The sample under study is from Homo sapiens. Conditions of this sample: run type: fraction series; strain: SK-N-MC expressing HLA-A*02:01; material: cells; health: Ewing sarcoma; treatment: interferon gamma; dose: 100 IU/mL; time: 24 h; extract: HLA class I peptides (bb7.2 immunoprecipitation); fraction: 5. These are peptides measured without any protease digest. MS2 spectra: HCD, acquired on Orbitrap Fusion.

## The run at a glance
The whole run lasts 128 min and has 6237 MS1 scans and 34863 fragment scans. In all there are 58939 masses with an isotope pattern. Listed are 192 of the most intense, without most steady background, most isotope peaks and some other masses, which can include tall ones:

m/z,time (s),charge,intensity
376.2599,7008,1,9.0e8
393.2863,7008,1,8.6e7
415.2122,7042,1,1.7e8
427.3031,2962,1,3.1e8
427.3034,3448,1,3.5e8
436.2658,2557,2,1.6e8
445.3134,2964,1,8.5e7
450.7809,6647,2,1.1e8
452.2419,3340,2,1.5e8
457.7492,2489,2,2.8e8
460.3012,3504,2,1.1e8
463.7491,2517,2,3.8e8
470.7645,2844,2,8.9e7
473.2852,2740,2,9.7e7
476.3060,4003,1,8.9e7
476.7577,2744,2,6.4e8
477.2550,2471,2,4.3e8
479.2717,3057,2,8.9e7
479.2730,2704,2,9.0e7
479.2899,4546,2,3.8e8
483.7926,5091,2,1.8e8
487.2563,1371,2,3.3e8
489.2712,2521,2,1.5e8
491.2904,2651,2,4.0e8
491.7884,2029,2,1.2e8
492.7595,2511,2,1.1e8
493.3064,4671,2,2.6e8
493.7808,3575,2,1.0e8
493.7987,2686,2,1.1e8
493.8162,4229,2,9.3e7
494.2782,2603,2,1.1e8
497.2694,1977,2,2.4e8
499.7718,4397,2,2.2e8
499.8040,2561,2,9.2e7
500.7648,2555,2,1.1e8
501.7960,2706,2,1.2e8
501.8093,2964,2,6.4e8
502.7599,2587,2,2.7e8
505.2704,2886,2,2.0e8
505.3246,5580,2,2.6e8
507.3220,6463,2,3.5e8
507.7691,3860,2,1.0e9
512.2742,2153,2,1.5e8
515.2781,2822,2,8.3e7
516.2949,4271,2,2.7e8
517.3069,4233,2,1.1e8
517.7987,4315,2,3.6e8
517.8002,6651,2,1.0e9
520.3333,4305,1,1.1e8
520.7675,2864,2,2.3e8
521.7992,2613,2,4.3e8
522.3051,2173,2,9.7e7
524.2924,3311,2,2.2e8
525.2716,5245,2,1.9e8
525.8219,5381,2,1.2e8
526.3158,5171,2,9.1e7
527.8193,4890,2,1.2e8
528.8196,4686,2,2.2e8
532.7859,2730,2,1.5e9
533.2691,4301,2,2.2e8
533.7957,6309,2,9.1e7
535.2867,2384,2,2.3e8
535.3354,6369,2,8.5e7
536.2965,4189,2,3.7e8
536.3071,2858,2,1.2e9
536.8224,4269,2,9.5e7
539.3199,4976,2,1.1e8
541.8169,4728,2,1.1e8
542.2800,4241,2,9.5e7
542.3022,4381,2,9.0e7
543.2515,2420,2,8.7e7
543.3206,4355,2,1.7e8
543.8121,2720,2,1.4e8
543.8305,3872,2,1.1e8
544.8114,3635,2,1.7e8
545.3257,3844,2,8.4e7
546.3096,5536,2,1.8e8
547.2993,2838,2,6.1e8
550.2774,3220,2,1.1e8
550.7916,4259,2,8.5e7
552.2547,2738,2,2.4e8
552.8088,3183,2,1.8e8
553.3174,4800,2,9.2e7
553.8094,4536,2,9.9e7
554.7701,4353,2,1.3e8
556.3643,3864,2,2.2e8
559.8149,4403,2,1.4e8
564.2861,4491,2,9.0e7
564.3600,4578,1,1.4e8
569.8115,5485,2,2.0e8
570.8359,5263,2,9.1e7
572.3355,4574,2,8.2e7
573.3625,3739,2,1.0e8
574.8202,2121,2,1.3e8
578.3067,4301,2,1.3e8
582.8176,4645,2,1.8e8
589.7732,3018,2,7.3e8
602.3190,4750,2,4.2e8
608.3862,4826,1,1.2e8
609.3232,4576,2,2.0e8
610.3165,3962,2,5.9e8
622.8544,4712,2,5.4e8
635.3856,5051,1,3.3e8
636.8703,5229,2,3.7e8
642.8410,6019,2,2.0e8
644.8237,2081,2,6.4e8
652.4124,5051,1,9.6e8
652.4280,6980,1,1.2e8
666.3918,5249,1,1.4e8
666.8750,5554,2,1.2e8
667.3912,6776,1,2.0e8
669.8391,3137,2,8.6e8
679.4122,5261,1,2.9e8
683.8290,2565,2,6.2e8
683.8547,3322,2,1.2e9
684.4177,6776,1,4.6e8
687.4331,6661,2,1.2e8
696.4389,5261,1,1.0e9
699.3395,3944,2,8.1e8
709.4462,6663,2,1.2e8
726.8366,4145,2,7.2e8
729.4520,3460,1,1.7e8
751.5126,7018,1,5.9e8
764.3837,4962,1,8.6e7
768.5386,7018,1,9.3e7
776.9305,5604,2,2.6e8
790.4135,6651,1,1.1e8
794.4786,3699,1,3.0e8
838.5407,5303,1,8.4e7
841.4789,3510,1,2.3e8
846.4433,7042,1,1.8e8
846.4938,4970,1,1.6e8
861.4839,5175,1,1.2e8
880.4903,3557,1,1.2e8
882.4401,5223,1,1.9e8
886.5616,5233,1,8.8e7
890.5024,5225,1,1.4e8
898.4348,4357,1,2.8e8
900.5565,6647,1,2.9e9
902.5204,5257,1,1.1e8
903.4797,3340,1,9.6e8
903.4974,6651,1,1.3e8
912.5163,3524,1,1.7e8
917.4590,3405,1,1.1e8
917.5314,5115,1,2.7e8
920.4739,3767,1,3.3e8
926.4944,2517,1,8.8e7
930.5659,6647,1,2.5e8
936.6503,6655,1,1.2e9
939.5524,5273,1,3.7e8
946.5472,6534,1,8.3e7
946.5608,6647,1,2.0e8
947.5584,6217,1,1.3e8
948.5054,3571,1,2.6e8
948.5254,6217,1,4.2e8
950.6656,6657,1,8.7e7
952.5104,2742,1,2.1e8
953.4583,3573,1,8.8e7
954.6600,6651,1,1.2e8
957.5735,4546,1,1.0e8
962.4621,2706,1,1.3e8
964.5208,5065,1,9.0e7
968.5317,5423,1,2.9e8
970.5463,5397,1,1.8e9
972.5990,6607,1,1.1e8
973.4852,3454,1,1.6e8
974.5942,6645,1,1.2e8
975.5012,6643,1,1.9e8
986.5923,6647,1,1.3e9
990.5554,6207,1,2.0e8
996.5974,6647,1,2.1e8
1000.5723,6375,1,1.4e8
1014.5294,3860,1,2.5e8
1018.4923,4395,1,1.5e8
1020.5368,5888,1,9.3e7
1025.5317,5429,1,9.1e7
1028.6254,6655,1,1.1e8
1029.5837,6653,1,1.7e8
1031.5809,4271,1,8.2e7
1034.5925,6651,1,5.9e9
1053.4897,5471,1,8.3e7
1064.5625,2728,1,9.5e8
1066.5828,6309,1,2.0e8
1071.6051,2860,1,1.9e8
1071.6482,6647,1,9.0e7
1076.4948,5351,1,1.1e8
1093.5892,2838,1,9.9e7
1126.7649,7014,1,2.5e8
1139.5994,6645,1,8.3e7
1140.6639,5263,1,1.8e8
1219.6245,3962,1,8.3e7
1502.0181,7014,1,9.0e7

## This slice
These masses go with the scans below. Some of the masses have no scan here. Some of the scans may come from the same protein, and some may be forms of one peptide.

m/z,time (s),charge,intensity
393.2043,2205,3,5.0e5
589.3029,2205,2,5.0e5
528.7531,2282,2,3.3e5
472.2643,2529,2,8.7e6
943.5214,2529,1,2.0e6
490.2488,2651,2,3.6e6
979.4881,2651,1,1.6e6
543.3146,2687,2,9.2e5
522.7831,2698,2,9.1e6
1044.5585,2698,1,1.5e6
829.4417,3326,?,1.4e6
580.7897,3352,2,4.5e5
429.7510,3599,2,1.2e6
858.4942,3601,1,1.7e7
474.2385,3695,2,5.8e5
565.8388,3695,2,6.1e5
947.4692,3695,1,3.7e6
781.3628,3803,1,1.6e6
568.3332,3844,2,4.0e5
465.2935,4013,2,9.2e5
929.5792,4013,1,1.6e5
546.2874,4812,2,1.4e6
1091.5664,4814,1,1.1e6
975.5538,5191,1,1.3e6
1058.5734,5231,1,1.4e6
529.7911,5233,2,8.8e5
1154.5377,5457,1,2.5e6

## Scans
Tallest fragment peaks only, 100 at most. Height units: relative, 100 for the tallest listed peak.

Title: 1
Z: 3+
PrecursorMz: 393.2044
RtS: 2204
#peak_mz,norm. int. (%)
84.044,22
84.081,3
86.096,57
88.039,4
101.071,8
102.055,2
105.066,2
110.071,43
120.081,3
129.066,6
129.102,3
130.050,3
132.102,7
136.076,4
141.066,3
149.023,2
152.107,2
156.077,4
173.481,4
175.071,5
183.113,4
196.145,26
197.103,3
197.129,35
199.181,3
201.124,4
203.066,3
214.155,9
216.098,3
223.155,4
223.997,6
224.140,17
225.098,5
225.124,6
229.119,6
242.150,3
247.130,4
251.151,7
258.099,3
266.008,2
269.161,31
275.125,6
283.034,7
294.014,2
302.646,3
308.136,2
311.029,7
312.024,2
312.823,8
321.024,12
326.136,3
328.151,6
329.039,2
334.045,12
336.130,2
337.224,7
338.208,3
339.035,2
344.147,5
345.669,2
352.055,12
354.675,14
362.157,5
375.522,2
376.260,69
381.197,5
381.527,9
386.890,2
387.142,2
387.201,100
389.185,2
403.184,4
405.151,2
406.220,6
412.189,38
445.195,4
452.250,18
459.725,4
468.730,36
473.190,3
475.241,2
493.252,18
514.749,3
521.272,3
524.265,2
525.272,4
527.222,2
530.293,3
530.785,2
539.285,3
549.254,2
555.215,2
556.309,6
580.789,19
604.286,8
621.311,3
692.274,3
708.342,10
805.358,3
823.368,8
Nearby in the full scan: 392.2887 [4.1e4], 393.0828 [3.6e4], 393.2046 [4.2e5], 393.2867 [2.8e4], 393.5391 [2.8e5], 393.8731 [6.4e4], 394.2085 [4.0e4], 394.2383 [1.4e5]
Best candidate: QLLDSQSHHL
Confidence in the match: 99%
Source protein: Uncharacterized protein C15orf39 (C15orf39, Q6ZRI6)
Fragment matches:
387.201  precursor-H2O+++
86.096  immonium L/I
110.071  immonium H
412.189  y7++
468.730  y8++
269.161  y2+
84.044  immonium Q-NH3
452.250  b4-H2O+
493.252  y4+
224.140  b2-H2O+
354.675  y6++
708.342  y6+
214.155  a2+
823.368  y7+
101.071  a1+
604.286  y5-NH3+
312.823  y8+++
337.224  b3-H2O+
132.102  y1+
251.151  y2-H2O+
225.124  b2-NH3+
275.125  y7+++
229.119  int(LD)
406.220  y3+
344.147  int(SHH-H2O)
225.098  int(SH)
362.157  int(SHH)
175.071  int(DS-CO)
201.124  int(LD-CO)
88.039  immonium D
247.130  y4++
459.725  y8-H2O++
403.184  y7-H2O++
525.272  y9++
621.311  y5+
302.646  y5-NH3++
203.066  int(DS)
242.150  b2+
539.285  b5-H2O+
338.208  b3-NH3+
197.103  int(SH-CO)
514.749  b9-H2O++
216.098  int(SQ)
805.358  y7-H2O+
475.241  y4-H2O+
345.669  y6-H2O++

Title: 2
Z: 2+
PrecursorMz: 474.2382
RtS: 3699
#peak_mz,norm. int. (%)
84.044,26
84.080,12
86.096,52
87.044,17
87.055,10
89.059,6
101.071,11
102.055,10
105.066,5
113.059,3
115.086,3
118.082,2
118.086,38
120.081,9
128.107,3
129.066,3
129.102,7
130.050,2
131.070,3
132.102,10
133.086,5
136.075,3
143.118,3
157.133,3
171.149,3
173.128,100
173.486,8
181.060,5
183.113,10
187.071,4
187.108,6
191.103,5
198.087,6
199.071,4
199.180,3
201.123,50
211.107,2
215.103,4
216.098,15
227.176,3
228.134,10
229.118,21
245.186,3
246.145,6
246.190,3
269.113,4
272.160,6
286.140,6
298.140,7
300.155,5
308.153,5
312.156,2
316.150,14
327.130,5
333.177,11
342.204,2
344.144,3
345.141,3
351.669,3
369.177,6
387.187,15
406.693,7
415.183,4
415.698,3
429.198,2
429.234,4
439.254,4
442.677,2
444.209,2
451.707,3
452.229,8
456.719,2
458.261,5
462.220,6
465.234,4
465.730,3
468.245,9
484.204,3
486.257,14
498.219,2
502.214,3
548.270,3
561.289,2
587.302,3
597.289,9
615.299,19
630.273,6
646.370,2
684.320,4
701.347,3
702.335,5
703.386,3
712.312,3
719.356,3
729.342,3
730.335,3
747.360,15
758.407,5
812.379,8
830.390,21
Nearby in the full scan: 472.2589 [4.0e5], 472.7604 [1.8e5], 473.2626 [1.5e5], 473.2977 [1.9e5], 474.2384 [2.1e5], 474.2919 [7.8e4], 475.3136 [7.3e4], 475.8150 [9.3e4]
Best candidate: SLADVESQV
Confidence in the match: 99%
Source protein: Golgin subfamily B member 1 (GOLGB1, Q14789)
Fragment matches:
173.128  a2+
86.096  immonium L/I
201.123  b2+
118.086  y1+
84.044  immonium E-H2O
830.390  b8+
229.118  y2-NH3+
615.299  b6+
216.098  int(SQ)
387.187  b4+
316.150  y3-NH3+
486.257  b5+
101.071  immonium Q
333.177  y3+
183.113  b2-H2O+
102.055  immonium E
228.134  y2-H2O+
597.289  b6-H2O+
468.245  b5-H2O+
812.379  b8-H2O+
272.160  b3+
462.220  y4+
369.177  b4-H2O+
246.145  y2+
187.108  int(DV-CO)
198.087  int(SQ-H2O)
286.140  int(ADV)
327.130  int(ESQ-H2O)
458.261  a5+
300.155  int(LAD)
702.335  b7+
465.234  precursor-H2O++
187.071  int(AD)
684.320  b7-H2O+
415.183  int(ADVE)
215.103  int(DV)
345.141  int(ESQ)
344.144  int(DVE)
587.302  a6+
465.730  precursor-NH3++
729.342  y7-H2O+
444.209  y4-H2O+
561.289  y5+

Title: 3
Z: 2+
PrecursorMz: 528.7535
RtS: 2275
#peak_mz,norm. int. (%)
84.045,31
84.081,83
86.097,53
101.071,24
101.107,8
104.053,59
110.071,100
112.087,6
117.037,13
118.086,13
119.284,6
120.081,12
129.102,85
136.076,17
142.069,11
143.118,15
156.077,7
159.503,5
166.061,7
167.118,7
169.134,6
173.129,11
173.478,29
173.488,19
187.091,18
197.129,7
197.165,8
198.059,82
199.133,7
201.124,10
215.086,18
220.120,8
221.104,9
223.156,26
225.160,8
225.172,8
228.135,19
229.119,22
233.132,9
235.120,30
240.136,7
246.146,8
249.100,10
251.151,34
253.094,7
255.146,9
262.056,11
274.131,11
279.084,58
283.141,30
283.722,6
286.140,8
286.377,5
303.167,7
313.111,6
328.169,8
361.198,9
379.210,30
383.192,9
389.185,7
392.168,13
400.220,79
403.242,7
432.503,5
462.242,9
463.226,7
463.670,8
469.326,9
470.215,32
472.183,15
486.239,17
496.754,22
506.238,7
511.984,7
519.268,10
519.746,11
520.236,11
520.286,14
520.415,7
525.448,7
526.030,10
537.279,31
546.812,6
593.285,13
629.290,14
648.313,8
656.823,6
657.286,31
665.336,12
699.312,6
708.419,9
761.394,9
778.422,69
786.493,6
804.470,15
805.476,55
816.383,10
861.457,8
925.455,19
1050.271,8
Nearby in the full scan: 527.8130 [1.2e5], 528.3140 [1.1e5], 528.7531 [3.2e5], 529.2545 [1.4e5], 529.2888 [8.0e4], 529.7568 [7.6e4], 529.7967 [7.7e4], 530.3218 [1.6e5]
Best candidate: MM(ox)LQHPGQV
Confidence in the match: 90%
Other contenders: M(ox)MLQHPGQV - 5%
The fragments leave the site open.
Source protein: Cyclic AMP-dependent transcription factor ATF-3 (ATF3, P18847)
Fragment matches for the leading candidate:
110.071  immonium H
400.220  y4+
778.422  y7+
104.053  immonium M
279.084  b2+
86.097  immonium L/I
470.215  b8++
84.045  immonium Q-NH3
537.279  y5+
657.286  b5+
283.141  int(PGQ)
379.210  int(LQH)
101.071  immonium Q
496.754  precursor-CH4SO++
229.119  y2-NH3+
925.455  y8+
228.135  y2-H2O+
215.086  b2-CH4SO+
629.290  a5+
392.168  b3+
118.086  y1+
593.285  b5-CH4SO+
665.336  y6+
520.236  precursor-NH3++
519.746  precursor-H2O++
761.394  y7-NH3+
383.192  y4-NH3+
648.313  y6-NH3+
328.169  b3-CH4SO+
861.457  y8-CH4SO+
246.146  y2+
286.140  y3-NH3+
389.185  int(M(ox)LQ)
303.167  y3+

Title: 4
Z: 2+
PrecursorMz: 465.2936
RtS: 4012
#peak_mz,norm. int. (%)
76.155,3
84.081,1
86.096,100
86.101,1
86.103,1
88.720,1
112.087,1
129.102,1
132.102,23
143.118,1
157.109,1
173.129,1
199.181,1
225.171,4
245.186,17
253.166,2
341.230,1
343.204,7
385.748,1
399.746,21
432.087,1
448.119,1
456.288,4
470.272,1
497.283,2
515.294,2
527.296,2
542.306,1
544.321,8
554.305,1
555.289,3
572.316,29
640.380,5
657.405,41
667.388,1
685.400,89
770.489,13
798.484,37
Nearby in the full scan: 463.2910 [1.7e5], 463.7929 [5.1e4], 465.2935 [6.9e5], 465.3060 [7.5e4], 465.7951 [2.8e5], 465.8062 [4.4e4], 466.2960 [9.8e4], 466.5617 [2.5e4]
Best candidate: RLASSGLLL
Confidence in the match: 85%
Source protein: Man(5)GlcNAc(2)-PP-dolichol translocation protein RFT1 (RFT1, Q96AA3)
Fragment matches:
86.096  immonium L/I
685.400  b7+
657.405  a7+
798.484  b8+
572.316  b6+
132.102  y1+
399.746  b8++
245.186  y2+
770.489  a8+
544.321  a6+
343.204  b7++
456.288  precursor-H2O++
555.289  b6-NH3+
515.294  b5+
253.166  b2-NH3+
497.283  b5-H2O+
341.230  b3+
554.305  b6-H2O+
112.087  immonium R-NH3
667.388  b7-H2O+

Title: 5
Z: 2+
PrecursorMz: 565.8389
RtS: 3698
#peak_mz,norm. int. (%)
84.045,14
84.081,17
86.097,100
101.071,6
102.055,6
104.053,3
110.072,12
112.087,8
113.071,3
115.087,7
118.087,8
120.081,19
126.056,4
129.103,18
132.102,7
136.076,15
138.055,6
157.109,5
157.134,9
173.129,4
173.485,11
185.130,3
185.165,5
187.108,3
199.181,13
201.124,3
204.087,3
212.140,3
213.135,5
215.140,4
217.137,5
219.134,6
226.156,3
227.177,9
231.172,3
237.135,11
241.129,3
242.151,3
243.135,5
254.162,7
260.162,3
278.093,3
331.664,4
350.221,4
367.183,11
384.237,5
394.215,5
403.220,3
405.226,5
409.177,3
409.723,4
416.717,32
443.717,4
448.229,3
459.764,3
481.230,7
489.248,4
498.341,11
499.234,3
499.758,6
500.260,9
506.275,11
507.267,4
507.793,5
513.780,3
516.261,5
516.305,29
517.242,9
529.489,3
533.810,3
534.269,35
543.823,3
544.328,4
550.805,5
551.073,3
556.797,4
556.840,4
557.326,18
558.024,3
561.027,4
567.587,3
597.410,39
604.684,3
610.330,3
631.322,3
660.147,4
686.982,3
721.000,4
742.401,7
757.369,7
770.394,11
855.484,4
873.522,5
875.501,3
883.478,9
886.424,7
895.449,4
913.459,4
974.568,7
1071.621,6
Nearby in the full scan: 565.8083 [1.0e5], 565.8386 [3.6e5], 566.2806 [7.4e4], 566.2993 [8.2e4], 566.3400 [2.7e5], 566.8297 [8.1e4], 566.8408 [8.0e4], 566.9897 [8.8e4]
Best candidate: RTFEPRLLV
Confidence in the match: 99%
Source protein: Vam6/Vps39-like protein (VPS39, Q96JC1)
Fragment matches:
86.097  immonium L/I
597.410  y5+
534.269  b4+
120.081  immonium F
557.326  precursor-NH3++
84.045  immonium E-H2O
770.394  b6-NH3+
506.275  a4+
517.242  b4-NH3+
883.478  b7-NH3+
112.087  immonium R-NH3
118.087  y1+
974.568  y8+
102.055  immonium E
394.215  b6++
516.261  b4-H2O+
873.522  y7+
405.226  b3+
556.840  precursor-H2O++
231.172  y2+
631.322  b5+
241.129  b2-NH3+

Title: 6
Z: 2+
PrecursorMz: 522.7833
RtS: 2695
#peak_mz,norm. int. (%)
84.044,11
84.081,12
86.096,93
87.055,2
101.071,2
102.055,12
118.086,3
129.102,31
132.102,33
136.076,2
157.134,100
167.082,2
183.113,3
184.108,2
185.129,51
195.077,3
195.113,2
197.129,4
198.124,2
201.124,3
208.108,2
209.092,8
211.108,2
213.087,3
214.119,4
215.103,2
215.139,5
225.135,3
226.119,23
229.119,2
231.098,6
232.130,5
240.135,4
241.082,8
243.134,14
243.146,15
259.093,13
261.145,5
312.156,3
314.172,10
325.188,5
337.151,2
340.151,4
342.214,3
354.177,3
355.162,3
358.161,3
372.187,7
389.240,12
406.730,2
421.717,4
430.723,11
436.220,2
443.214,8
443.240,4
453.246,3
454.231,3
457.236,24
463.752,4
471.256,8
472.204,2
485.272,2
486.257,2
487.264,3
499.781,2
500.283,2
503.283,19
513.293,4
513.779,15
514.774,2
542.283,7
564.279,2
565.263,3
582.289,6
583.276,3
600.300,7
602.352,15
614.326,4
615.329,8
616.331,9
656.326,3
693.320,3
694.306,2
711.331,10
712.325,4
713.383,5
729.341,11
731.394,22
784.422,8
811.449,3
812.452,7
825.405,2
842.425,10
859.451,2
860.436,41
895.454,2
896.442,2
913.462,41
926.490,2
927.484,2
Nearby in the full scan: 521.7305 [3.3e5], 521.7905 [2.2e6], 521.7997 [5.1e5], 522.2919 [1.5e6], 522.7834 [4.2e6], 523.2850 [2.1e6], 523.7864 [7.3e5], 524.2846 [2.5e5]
Best candidate: ALEEVNKEL
Confidence in the match: 99%
Source protein: Uncharacterized protein C19orf44 (C19orf44, Q9H6X5)
Fragment matches:
157.134  a2+
86.096  immonium L/I
185.129  b2+
913.462  b8+
860.436  y7+
132.102  y1+
457.236  b8++
731.394  y6+
503.283  y4+
513.779  precursor-H2O++
243.146  int(NK)
602.352  y5+
243.134  y2-H2O+
259.093  int(EE)
389.240  y3+
102.055  immonium E
84.081  immonium K-NH3
84.044  immonium E-H2O
430.723  y7++
314.172  b3+
842.425  y7-H2O+
443.214  b4+
784.422  b7+
471.256  int(EVNK)
241.082  int(EE-H2O)
542.283  b5+
372.187  int(NKE)
231.098  int(EE-CO)
261.145  y2+
713.383  y6-H2O+
214.119  int(VN)
421.717  y7-H2O++
340.151  int(EEV-H2O)
342.214  int(VNK)
358.161  int(EEV)
354.177  int(NKE-H2O)
656.326  b6+
201.124  int(EV-CO)
487.264  y8++
895.454  b8-H2O+
87.055  immonium N
486.257  y4-NH3+
229.119  int(EV)
896.442  b8-NH3+
485.272  y4-H2O+
472.204  int(EEVN)
211.108  int(EV-H2O)

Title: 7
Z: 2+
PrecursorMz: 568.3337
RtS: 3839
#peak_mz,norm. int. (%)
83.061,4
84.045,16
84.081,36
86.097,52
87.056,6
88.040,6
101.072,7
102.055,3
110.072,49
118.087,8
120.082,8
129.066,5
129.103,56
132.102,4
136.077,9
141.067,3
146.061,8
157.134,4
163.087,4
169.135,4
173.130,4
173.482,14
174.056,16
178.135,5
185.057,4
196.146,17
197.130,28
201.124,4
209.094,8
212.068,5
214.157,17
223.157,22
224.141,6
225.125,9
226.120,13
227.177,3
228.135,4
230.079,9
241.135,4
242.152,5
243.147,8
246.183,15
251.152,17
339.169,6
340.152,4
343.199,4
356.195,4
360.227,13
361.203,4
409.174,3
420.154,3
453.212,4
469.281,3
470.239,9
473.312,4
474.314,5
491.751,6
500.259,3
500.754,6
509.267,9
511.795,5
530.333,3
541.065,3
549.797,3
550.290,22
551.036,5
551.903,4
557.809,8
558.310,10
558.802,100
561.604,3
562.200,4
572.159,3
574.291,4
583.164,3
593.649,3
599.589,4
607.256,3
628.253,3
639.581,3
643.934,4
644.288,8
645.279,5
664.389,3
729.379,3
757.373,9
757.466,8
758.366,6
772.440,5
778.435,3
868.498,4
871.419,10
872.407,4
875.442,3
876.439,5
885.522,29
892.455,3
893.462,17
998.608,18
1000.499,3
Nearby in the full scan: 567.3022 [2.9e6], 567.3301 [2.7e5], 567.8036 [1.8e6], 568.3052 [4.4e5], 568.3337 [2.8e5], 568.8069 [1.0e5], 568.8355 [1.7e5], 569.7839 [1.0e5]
Best candidate: HLQNLIREL
Confidence in the match: 80%
Source protein: Golgin subfamily B member 1 (GOLGB1, Q14789), if the peptide is right
Fragment matches:
86.097  immonium L/I
110.072  immonium H
885.522  y7+
223.157  a2+
998.608  y8+
251.152  b2+
84.045  immonium E-H2O
757.466  y6+
101.072  immonium Q
87.056  immonium N
868.498  y7-NH3+
361.203  b3-H2O+
132.102  y1+
356.195  int(LQN)
469.281  int(LQNL)
102.055  immonium E
530.333  y4+

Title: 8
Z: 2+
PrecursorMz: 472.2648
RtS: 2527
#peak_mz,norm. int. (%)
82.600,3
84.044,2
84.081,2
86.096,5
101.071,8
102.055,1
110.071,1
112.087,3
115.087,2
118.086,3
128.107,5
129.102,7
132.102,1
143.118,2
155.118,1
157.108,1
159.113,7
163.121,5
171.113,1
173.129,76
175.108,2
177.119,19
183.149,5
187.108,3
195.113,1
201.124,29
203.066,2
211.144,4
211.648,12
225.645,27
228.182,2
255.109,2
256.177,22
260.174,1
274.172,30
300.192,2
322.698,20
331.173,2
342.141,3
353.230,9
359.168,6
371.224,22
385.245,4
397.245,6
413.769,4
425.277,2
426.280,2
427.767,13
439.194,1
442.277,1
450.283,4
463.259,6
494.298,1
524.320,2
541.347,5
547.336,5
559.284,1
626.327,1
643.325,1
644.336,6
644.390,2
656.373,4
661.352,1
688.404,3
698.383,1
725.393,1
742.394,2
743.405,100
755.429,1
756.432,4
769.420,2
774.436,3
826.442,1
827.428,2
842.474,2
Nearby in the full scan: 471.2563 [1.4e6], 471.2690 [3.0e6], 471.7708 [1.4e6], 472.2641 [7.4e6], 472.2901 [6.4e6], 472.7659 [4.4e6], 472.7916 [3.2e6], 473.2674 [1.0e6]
Best candidate: TVSDRPLGV
Confidence in the match: 99%
Source protein: Cyclic AMP-dependent transcription factor ATF-3 (ATF3, P18847)
Fragment matches:
743.405  y7+
173.129  a2+
201.124  b2+
159.113  int(VS-CO)
359.168  int(SDR)
463.259  precursor-H2O++
541.347  y5+
86.096  immonium L/I
183.149  int(PL-CO)
656.373  y6+
385.245  y4+
211.144  int(PL)
118.086  y1+
187.108  int(VS)
112.087  immonium R-NH3
175.108  y2+
769.420  b7+
143.118  int(LG-CO)
842.474  y8+
524.320  y5-NH3+
203.066  int(SD)
171.113  int(LG)
559.284  b5+
725.393  y7-H2O+
826.442  b8+
Another precursor seems to contribute: RVPPPPPIA/2 at m/z 472.29, with b2+ 256.177, y3+ 300.192, b3+ 353.230, y4+ 397.245, b4+ 450.283, y5+ 494.298, b5+ 547.336, b6+ 644.390, y7+ 688.404

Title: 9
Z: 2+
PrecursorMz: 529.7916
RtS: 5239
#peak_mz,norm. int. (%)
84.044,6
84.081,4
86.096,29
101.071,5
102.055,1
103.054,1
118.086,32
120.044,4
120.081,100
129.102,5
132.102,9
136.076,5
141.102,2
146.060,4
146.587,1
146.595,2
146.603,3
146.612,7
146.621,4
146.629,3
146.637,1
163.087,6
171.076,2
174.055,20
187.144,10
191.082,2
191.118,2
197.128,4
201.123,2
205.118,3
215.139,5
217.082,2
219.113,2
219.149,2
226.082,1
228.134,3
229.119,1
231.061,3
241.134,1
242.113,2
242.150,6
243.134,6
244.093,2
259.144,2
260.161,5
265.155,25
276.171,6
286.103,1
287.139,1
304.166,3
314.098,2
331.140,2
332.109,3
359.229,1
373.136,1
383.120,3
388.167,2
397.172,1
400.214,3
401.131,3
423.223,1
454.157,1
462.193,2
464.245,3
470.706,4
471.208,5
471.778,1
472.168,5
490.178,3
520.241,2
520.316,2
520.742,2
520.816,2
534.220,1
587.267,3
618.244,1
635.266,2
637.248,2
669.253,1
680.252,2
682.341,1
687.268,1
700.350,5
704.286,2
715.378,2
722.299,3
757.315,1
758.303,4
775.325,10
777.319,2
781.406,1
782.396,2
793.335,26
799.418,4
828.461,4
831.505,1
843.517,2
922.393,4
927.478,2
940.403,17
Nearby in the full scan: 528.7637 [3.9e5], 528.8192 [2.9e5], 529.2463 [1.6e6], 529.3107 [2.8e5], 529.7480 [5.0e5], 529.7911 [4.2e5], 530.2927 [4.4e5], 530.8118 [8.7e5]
Best candidate: TLENELVQL
Confidence in the match: 99%
Source protein: WD repeat-containing protein 75 (WDR75, Q8IWA0)
Fragment matches:
86.096  immonium L/I
187.144  a2+
132.102  y1+
243.134  y2-NH3+
84.044  immonium E-H2O
242.150  y2-H2O+
101.071  immonium Q
700.350  b6+
215.139  b2+
260.161  y2+
799.418  b7+
197.128  b2-H2O+
587.267  b5+
927.478  b8+
782.396  b7-NH3+
102.055  immonium E
682.341  b6-H2O+
781.406  b7-H2O+
359.229  y3+

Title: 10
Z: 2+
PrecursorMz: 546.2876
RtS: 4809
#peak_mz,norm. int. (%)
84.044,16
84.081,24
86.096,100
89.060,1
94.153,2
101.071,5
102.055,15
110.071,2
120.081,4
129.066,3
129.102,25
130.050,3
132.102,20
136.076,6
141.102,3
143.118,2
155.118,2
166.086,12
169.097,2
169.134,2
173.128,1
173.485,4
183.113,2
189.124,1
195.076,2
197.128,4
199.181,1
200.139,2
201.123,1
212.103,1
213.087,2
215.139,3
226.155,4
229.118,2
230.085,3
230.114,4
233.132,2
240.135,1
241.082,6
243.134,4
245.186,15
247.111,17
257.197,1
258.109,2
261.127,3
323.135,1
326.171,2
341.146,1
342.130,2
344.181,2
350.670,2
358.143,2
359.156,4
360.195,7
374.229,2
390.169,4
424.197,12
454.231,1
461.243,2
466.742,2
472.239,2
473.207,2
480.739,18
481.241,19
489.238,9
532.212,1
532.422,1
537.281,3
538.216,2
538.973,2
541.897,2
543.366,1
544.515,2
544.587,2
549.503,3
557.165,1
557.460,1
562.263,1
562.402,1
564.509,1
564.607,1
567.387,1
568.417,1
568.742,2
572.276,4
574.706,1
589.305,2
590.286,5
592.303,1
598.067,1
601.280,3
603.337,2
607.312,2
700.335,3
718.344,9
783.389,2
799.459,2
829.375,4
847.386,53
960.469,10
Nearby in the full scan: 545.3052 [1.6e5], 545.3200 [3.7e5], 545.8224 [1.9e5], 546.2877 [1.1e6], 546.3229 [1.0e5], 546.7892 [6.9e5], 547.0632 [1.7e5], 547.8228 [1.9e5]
Best candidate: VM(ox)LETQELL
Confidence in the match: 99%
Source protein: Partitioning defective 3 homolog (PARD3, Q8TEW0)
Fragment matches:
86.096  immonium L/I
847.386  b7+
132.102  y1+
247.111  b2+
84.044  immonium E-H2O
102.055  immonium E
245.186  y2+
960.469  b8+
489.238  b4+
718.344  b6+
360.195  b3+
101.071  immonium Q
590.286  b5+
243.134  int(LE)
829.375  b7-H2O+
390.169  int(M(ox)LE)
572.276  b5-H2O+
359.156  int(ETQ)
230.114  int(TQ)
215.139  int(LE-CO)
700.335  b6-H2O+
537.281  precursor-H2O++
261.127  int(M(ox)L)
326.171  int(LET-H2O)
603.337  y5+
258.109  int(QE)
783.389  b7-CH4SO+
233.132  int(M(ox)L-CO)
374.229  y3+
461.243  a4+
344.181  int(LET)
472.239  int(LETQ)
183.113  b2-CH4SO+
341.146  int(ETQ-H2O)
212.103  int(TQ-H2O)

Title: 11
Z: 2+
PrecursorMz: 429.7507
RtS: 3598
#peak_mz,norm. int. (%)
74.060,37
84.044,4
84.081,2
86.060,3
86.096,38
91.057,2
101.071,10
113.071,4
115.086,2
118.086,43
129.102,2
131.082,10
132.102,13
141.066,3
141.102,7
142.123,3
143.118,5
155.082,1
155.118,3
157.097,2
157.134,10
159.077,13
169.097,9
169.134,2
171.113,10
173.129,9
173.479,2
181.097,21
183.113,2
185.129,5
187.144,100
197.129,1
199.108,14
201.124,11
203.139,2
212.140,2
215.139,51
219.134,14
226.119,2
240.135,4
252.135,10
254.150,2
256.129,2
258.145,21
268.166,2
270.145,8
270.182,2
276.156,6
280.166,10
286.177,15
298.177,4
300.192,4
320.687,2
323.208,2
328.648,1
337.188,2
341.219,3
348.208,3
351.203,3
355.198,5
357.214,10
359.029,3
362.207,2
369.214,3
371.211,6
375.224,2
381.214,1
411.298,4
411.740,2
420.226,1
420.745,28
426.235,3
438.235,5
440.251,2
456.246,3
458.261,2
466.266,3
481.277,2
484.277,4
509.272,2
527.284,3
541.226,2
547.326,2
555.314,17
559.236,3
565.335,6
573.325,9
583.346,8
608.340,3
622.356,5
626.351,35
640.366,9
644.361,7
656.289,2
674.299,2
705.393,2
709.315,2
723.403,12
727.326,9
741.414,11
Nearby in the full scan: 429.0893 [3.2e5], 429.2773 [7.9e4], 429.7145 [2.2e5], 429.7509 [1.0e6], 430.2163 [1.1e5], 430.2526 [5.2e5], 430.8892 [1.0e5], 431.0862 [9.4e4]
Best candidate: TLAPTVGTV
Confidence in the match: 99%
Source protein: Zinc finger CCCH domain-containing protein 10 (ZC3H10, Q96K80)
Fragment matches:
187.144  a2+
215.139  b2+
118.086  y1+
86.096  immonium L/I
74.060  a1+
626.351  y7-H2O+
420.745  precursor-H2O++
181.097  int(PT-H2O)
258.145  y3-H2O+
555.314  y6-H2O+
286.177  b3+
199.108  int(PT)
219.134  y2+
159.077  int(GT)
723.403  b8-H2O+
741.414  b8+
201.124  y2-H2O+
252.135  int(APT-H2O)
357.214  y4-H2O+
280.166  int(PTV-H2O)
171.113  int(PT-CO)
157.134  int(LA-CO)
131.082  int(GT-CO)
573.325  y6+
640.366  b7+
169.097  int(AP)
270.145  int(APT)
583.346  b6+
644.361  y7+
141.102  int(AP-CO)
565.335  b6-H2O+
276.156  y3+
355.198  int(PTVG)
622.356  b7-H2O+
185.129  int(LA)
298.177  int(PTV)
484.277  b5+
369.214  int(APTV)
466.266  b5-H2O+
141.066  int(GT-H2O)
456.246  int(PTVGT)
375.224  y4+
458.261  y5-H2O+
129.102  int(VG-CO)
157.097  int(VG)
268.166  b3-H2O+
197.129  b2-H2O+

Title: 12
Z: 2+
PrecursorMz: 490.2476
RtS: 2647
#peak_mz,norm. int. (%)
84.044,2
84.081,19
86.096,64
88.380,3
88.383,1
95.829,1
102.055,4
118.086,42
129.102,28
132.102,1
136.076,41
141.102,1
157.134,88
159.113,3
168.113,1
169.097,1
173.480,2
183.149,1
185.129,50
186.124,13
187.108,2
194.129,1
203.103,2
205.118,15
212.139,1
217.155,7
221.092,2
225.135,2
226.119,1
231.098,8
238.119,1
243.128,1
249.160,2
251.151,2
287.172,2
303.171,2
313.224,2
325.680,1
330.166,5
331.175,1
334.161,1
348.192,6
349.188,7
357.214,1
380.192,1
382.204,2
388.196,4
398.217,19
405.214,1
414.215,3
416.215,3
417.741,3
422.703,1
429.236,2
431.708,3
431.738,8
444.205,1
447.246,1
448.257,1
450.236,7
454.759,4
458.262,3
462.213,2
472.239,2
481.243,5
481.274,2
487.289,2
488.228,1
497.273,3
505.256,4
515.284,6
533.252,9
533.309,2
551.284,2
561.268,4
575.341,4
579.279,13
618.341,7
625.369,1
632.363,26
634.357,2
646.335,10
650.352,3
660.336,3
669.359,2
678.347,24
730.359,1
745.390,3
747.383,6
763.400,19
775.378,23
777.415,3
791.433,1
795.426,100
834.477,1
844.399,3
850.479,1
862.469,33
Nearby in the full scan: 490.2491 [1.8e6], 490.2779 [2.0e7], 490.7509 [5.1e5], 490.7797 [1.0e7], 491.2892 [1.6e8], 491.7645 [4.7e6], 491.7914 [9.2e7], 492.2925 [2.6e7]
Best candidate: RMSSALESV
Confidence in the match: 98%
Source protein: Cyclic AMP-dependent transcription factor ATF-3 (ATF3, P18847)
Fragment matches:
86.096  immonium L/I
118.086  y1+
775.378  b7+
205.118  y2+
646.335  b6+
533.252  b5+
618.341  a6+
747.383  a7+
481.243  precursor-H2O++
330.166  int(LES)
388.196  b7++
102.055  immonium E
505.256  a5+
431.708  b8++
844.399  b8-H2O+
84.044  immonium E-H2O
187.108  y2-H2O+
462.213  b4+
429.236  y4-H2O+
422.703  b8-H2O++
444.205  b4-H2O+
334.161  y3+
447.246  y4+
Another precursor seems to contribute: ALYGKTEVV/2 at m/z 490.28, with b2+ 185.129, y2+ 217.155, b3+ 348.192, b4+ 405.214, b5+ 533.309, y5+ 575.341, y6+ 632.363, b6+ 634.357, b7+ 763.400, y7+ 795.426, b8+ 862.469

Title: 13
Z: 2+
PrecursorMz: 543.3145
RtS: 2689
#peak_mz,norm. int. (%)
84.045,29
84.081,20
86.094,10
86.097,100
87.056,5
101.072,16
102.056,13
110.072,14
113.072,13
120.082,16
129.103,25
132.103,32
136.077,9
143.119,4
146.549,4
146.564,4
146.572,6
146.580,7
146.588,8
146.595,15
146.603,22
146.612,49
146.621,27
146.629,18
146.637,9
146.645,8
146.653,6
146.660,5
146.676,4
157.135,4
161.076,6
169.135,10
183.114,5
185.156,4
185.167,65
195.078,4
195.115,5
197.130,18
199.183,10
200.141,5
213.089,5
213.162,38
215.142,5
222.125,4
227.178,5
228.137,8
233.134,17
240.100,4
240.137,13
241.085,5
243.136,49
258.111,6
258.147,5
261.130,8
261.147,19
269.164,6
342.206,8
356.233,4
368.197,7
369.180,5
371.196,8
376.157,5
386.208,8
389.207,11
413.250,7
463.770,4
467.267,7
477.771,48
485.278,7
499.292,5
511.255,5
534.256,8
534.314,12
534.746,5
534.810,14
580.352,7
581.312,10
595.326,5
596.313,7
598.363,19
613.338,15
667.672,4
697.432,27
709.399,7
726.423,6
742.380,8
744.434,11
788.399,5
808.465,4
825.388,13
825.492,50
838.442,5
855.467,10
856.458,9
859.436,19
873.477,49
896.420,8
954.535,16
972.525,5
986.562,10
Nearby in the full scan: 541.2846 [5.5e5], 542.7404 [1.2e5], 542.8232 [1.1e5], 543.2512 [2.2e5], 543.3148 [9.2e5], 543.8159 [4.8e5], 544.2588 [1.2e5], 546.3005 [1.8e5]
Best candidate: VLEKQVQEL
Confidence in the match: 99%
Source protein: Golgin subfamily B member 1 (GOLGB1, Q14789)
Fragment matches:
86.097  immonium L/I
185.167  a2+
825.492  b7+
243.136  y2-H2O+
873.477  y7+
477.771  b8++
213.162  b2+
132.103  y1+
84.045  immonium E-H2O
697.432  b6+
84.081  immonium K-NH3
598.363  b5+
261.147  y2+
101.072  immonium Q
954.535  b8+
534.810  precursor-NH3++
102.056  immonium E
240.137  int(EK-H2O)
534.314  precursor-H2O++
744.434  y6+
389.207  y3+
855.467  y7-H2O+
986.562  y8+
856.458  y7-NH3+
342.206  b3+
371.196  y3-H2O+
386.208  int(EKQ)
228.137  int(QV)
368.197  int(EKQ-H2O)
485.278  int(EKQV)
413.250  b7++
580.352  b5-H2O+
726.423  y6-H2O+
258.111  int(QE)
200.141  int(QV-CO)
258.147  int(EK)
499.292  int(LEKQ)
808.465  b7-NH3+
356.233  int(KQV)
240.100  int(QE-H2O)

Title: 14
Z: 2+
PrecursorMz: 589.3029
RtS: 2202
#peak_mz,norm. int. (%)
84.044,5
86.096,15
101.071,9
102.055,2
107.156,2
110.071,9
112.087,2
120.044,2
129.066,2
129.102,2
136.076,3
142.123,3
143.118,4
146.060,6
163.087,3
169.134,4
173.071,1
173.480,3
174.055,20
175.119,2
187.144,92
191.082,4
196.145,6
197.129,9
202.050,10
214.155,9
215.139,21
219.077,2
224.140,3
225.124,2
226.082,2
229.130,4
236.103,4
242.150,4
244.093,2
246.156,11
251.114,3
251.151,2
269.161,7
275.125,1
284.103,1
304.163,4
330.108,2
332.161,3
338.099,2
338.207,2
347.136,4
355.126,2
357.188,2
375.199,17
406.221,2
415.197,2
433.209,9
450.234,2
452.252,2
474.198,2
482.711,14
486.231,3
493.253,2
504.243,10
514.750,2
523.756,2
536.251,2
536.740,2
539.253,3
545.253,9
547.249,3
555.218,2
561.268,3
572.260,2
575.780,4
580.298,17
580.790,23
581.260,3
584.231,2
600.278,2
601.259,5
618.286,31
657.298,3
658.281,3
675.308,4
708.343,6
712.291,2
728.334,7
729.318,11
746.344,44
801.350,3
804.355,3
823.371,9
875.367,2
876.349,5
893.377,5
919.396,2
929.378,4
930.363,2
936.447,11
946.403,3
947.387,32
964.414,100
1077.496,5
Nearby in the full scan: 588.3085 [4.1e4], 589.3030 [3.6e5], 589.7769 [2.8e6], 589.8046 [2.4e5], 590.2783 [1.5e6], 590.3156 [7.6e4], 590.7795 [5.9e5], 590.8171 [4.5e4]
Same neutral mass as scan 1, at another charge and at about the same time. Shared peaks include that scan's b2+, y2+, y3+, y4+, y6+ and y7+.
Best candidate: QLLDSQSHHL
Confidence in the match: 99%
Source protein: Uncharacterized protein C15orf39 (C15orf39, Q6ZRI6)
Fragment matches:
580.790  precursor-NH3++
580.298  precursor-H2O++
86.096  immonium L/I
936.447  y8+
110.071  immonium H
101.071  a1+
214.155  a2+
823.371  y7+
269.161  y2+
708.343  y6+
84.044  immonium Q-NH3
242.150  b2+
224.140  b2-H2O+
523.756  b9++
452.252  b4-H2O+
493.253  y4+
225.124  b2-NH3+
338.207  b3-NH3+
251.151  y2-H2O+
514.750  b9-H2O++
406.221  y3+

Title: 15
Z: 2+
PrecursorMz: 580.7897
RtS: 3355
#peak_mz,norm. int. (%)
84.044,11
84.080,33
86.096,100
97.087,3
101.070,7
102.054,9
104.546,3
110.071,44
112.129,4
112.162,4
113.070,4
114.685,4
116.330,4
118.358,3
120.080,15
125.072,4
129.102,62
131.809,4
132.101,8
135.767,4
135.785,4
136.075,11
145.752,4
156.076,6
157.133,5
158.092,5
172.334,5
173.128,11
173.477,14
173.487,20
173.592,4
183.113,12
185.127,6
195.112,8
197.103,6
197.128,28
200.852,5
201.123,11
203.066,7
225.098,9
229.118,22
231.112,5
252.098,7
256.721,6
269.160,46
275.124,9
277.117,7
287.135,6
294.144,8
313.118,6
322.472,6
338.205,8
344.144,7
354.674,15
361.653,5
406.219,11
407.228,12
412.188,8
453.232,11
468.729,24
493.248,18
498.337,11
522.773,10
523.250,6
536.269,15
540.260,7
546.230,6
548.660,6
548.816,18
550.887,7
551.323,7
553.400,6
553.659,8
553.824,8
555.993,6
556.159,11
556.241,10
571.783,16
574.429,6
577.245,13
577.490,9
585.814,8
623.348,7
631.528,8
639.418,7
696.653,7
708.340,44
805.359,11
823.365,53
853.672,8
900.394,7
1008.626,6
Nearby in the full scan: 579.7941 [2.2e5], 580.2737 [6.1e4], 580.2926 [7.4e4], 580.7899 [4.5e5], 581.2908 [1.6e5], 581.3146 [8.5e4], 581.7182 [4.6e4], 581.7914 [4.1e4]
Compared with scan 14, the neutral mass is about 17.03 Da lighter. Shared peaks include that scan's y2+, y3+, y4+, y6+ and y7+.
Best candidate: (pyro)-QLLDSQSHHL
Confidence in the match: 99%
Source protein: Uncharacterized protein C15orf39 (C15orf39, Q6ZRI6)
Fragment matches:
86.096  immonium L/I
823.365  y7+
269.160  y2+
708.340  y6+
110.071  immonium H
197.128  a2+
468.729  y8++
229.118  int(LD)
493.248  y4+
571.783  precursor-H2O++
354.674  y6++
453.232  b4+
84.044  a1+
406.219  y3+
805.359  y7-H2O+
201.123  int(LD-CO)
275.124  int(HH)
225.098  int(SH)
338.205  b3+
132.101  y1+
412.188  y7++
540.260  b5+
203.066  int(DS)
101.070  immonium Q
197.103  int(SH-CO)

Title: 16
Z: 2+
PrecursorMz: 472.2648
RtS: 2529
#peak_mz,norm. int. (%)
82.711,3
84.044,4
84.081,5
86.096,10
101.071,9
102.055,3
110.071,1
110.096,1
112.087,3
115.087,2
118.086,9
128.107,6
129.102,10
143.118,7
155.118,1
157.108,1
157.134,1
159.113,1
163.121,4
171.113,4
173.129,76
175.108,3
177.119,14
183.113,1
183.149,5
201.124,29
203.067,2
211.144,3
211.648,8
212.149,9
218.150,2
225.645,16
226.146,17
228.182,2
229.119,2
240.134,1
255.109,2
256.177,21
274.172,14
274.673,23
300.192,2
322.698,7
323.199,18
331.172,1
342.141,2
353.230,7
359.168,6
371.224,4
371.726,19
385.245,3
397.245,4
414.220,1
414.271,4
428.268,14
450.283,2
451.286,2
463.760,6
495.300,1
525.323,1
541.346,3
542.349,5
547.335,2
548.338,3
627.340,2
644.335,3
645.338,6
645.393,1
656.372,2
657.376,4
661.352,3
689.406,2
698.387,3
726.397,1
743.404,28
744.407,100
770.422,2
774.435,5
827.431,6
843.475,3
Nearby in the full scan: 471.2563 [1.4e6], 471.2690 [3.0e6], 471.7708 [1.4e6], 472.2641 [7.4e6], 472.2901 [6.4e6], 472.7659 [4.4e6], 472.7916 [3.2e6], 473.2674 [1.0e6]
The same precursor as scan 8 and at about the same time. Shared peaks include scan 8's b2+, y1+, y2+, y4+, y5+, y6+ and y7+.
Best candidate: TVSDRPLGV
Confidence in the match: 99%
Source protein: Cyclic AMP-dependent transcription factor ATF-3 (ATF3, P18847)
Fragment matches:
173.129  a2+
201.124  b2+
743.404  y7+
86.096  immonium L/I
118.086  y1+
359.168  int(SDR)
112.087  immonium R-NH3
175.108  y2+
541.346  y5+
385.245  y4+
656.372  y6+
183.113  b2-H2O+
Another precursor seems to contribute: RVPPPPPIA/2 at m/z 472.29, with b2+ 256.177, y3+ 300.192, b3+ 353.230, y4+ 397.245, b4+ 450.283, b5+ 547.335

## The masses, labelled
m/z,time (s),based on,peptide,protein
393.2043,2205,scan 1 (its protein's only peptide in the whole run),QLLDSQSHHL,C15orf39 (rests on one peptide)
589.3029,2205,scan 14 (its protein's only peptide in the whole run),QLLDSQSHHL,C15orf39 (rests on one peptide)
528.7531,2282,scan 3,MM(ox)LQHPGQV (site uncertain),ATF3
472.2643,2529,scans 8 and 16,TVSDRPLGV,ATF3
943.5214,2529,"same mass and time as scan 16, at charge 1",TVSDRPLGV,ATF3
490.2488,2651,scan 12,RMSSALESV,ATF3
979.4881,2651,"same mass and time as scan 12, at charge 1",RMSSALESV,ATF3
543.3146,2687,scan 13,VLEKQVQEL,GOLGB1
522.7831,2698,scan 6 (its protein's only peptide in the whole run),ALEEVNKEL,C19orf44 (rests on one peptide)
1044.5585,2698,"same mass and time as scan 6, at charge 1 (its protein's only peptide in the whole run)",ALEEVNKEL,C19orf44 (rests on one peptide)
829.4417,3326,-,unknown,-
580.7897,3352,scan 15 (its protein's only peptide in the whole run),(pyro)-QLLDSQSHHL,C15orf39 (rests on one peptide)
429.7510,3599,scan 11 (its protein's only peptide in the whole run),TLAPTVGTV,ZC3H10 (rests on one peptide)
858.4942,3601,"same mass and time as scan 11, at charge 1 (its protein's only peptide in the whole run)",TLAPTVGTV,ZC3H10 (rests on one peptide)
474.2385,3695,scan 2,SLADVESQV,GOLGB1
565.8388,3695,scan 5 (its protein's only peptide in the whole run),RTFEPRLLV,VPS39 (rests on one peptide)
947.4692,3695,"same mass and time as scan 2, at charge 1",SLADVESQV,GOLGB1
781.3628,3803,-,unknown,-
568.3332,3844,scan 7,HLQNLIREL (uncertain),"GOLGB1, if the peptide is right"
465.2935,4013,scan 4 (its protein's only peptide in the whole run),RLASSGLLL,RFT1 (rests on one peptide)
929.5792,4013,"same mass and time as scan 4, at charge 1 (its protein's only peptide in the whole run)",RLASSGLLL,RFT1 (rests on one peptide)
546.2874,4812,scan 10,VM(ox)LETQELL,PARD3
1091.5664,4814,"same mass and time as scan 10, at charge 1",VM(ox)LETQELL,PARD3
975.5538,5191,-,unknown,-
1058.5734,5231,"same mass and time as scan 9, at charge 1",TLENELVQL,WDR75
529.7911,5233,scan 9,TLENELVQL,WDR75
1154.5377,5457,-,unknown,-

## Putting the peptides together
- Scans 2 and 13: 2 peptides of Golgin subfamily B member 1 (GOLGB1, Q14789). These scans cover residues 1519-1527 and 3092-3100 of its 3259 residues. Scan 7 may belong here too.
- Scans 3, 8, 12 and 16: 3 peptides of Cyclic AMP-dependent transcription factor ATF-3 (ATF3, P18847). These scans cover residues 1-9 and 57-74 of its 181 residues.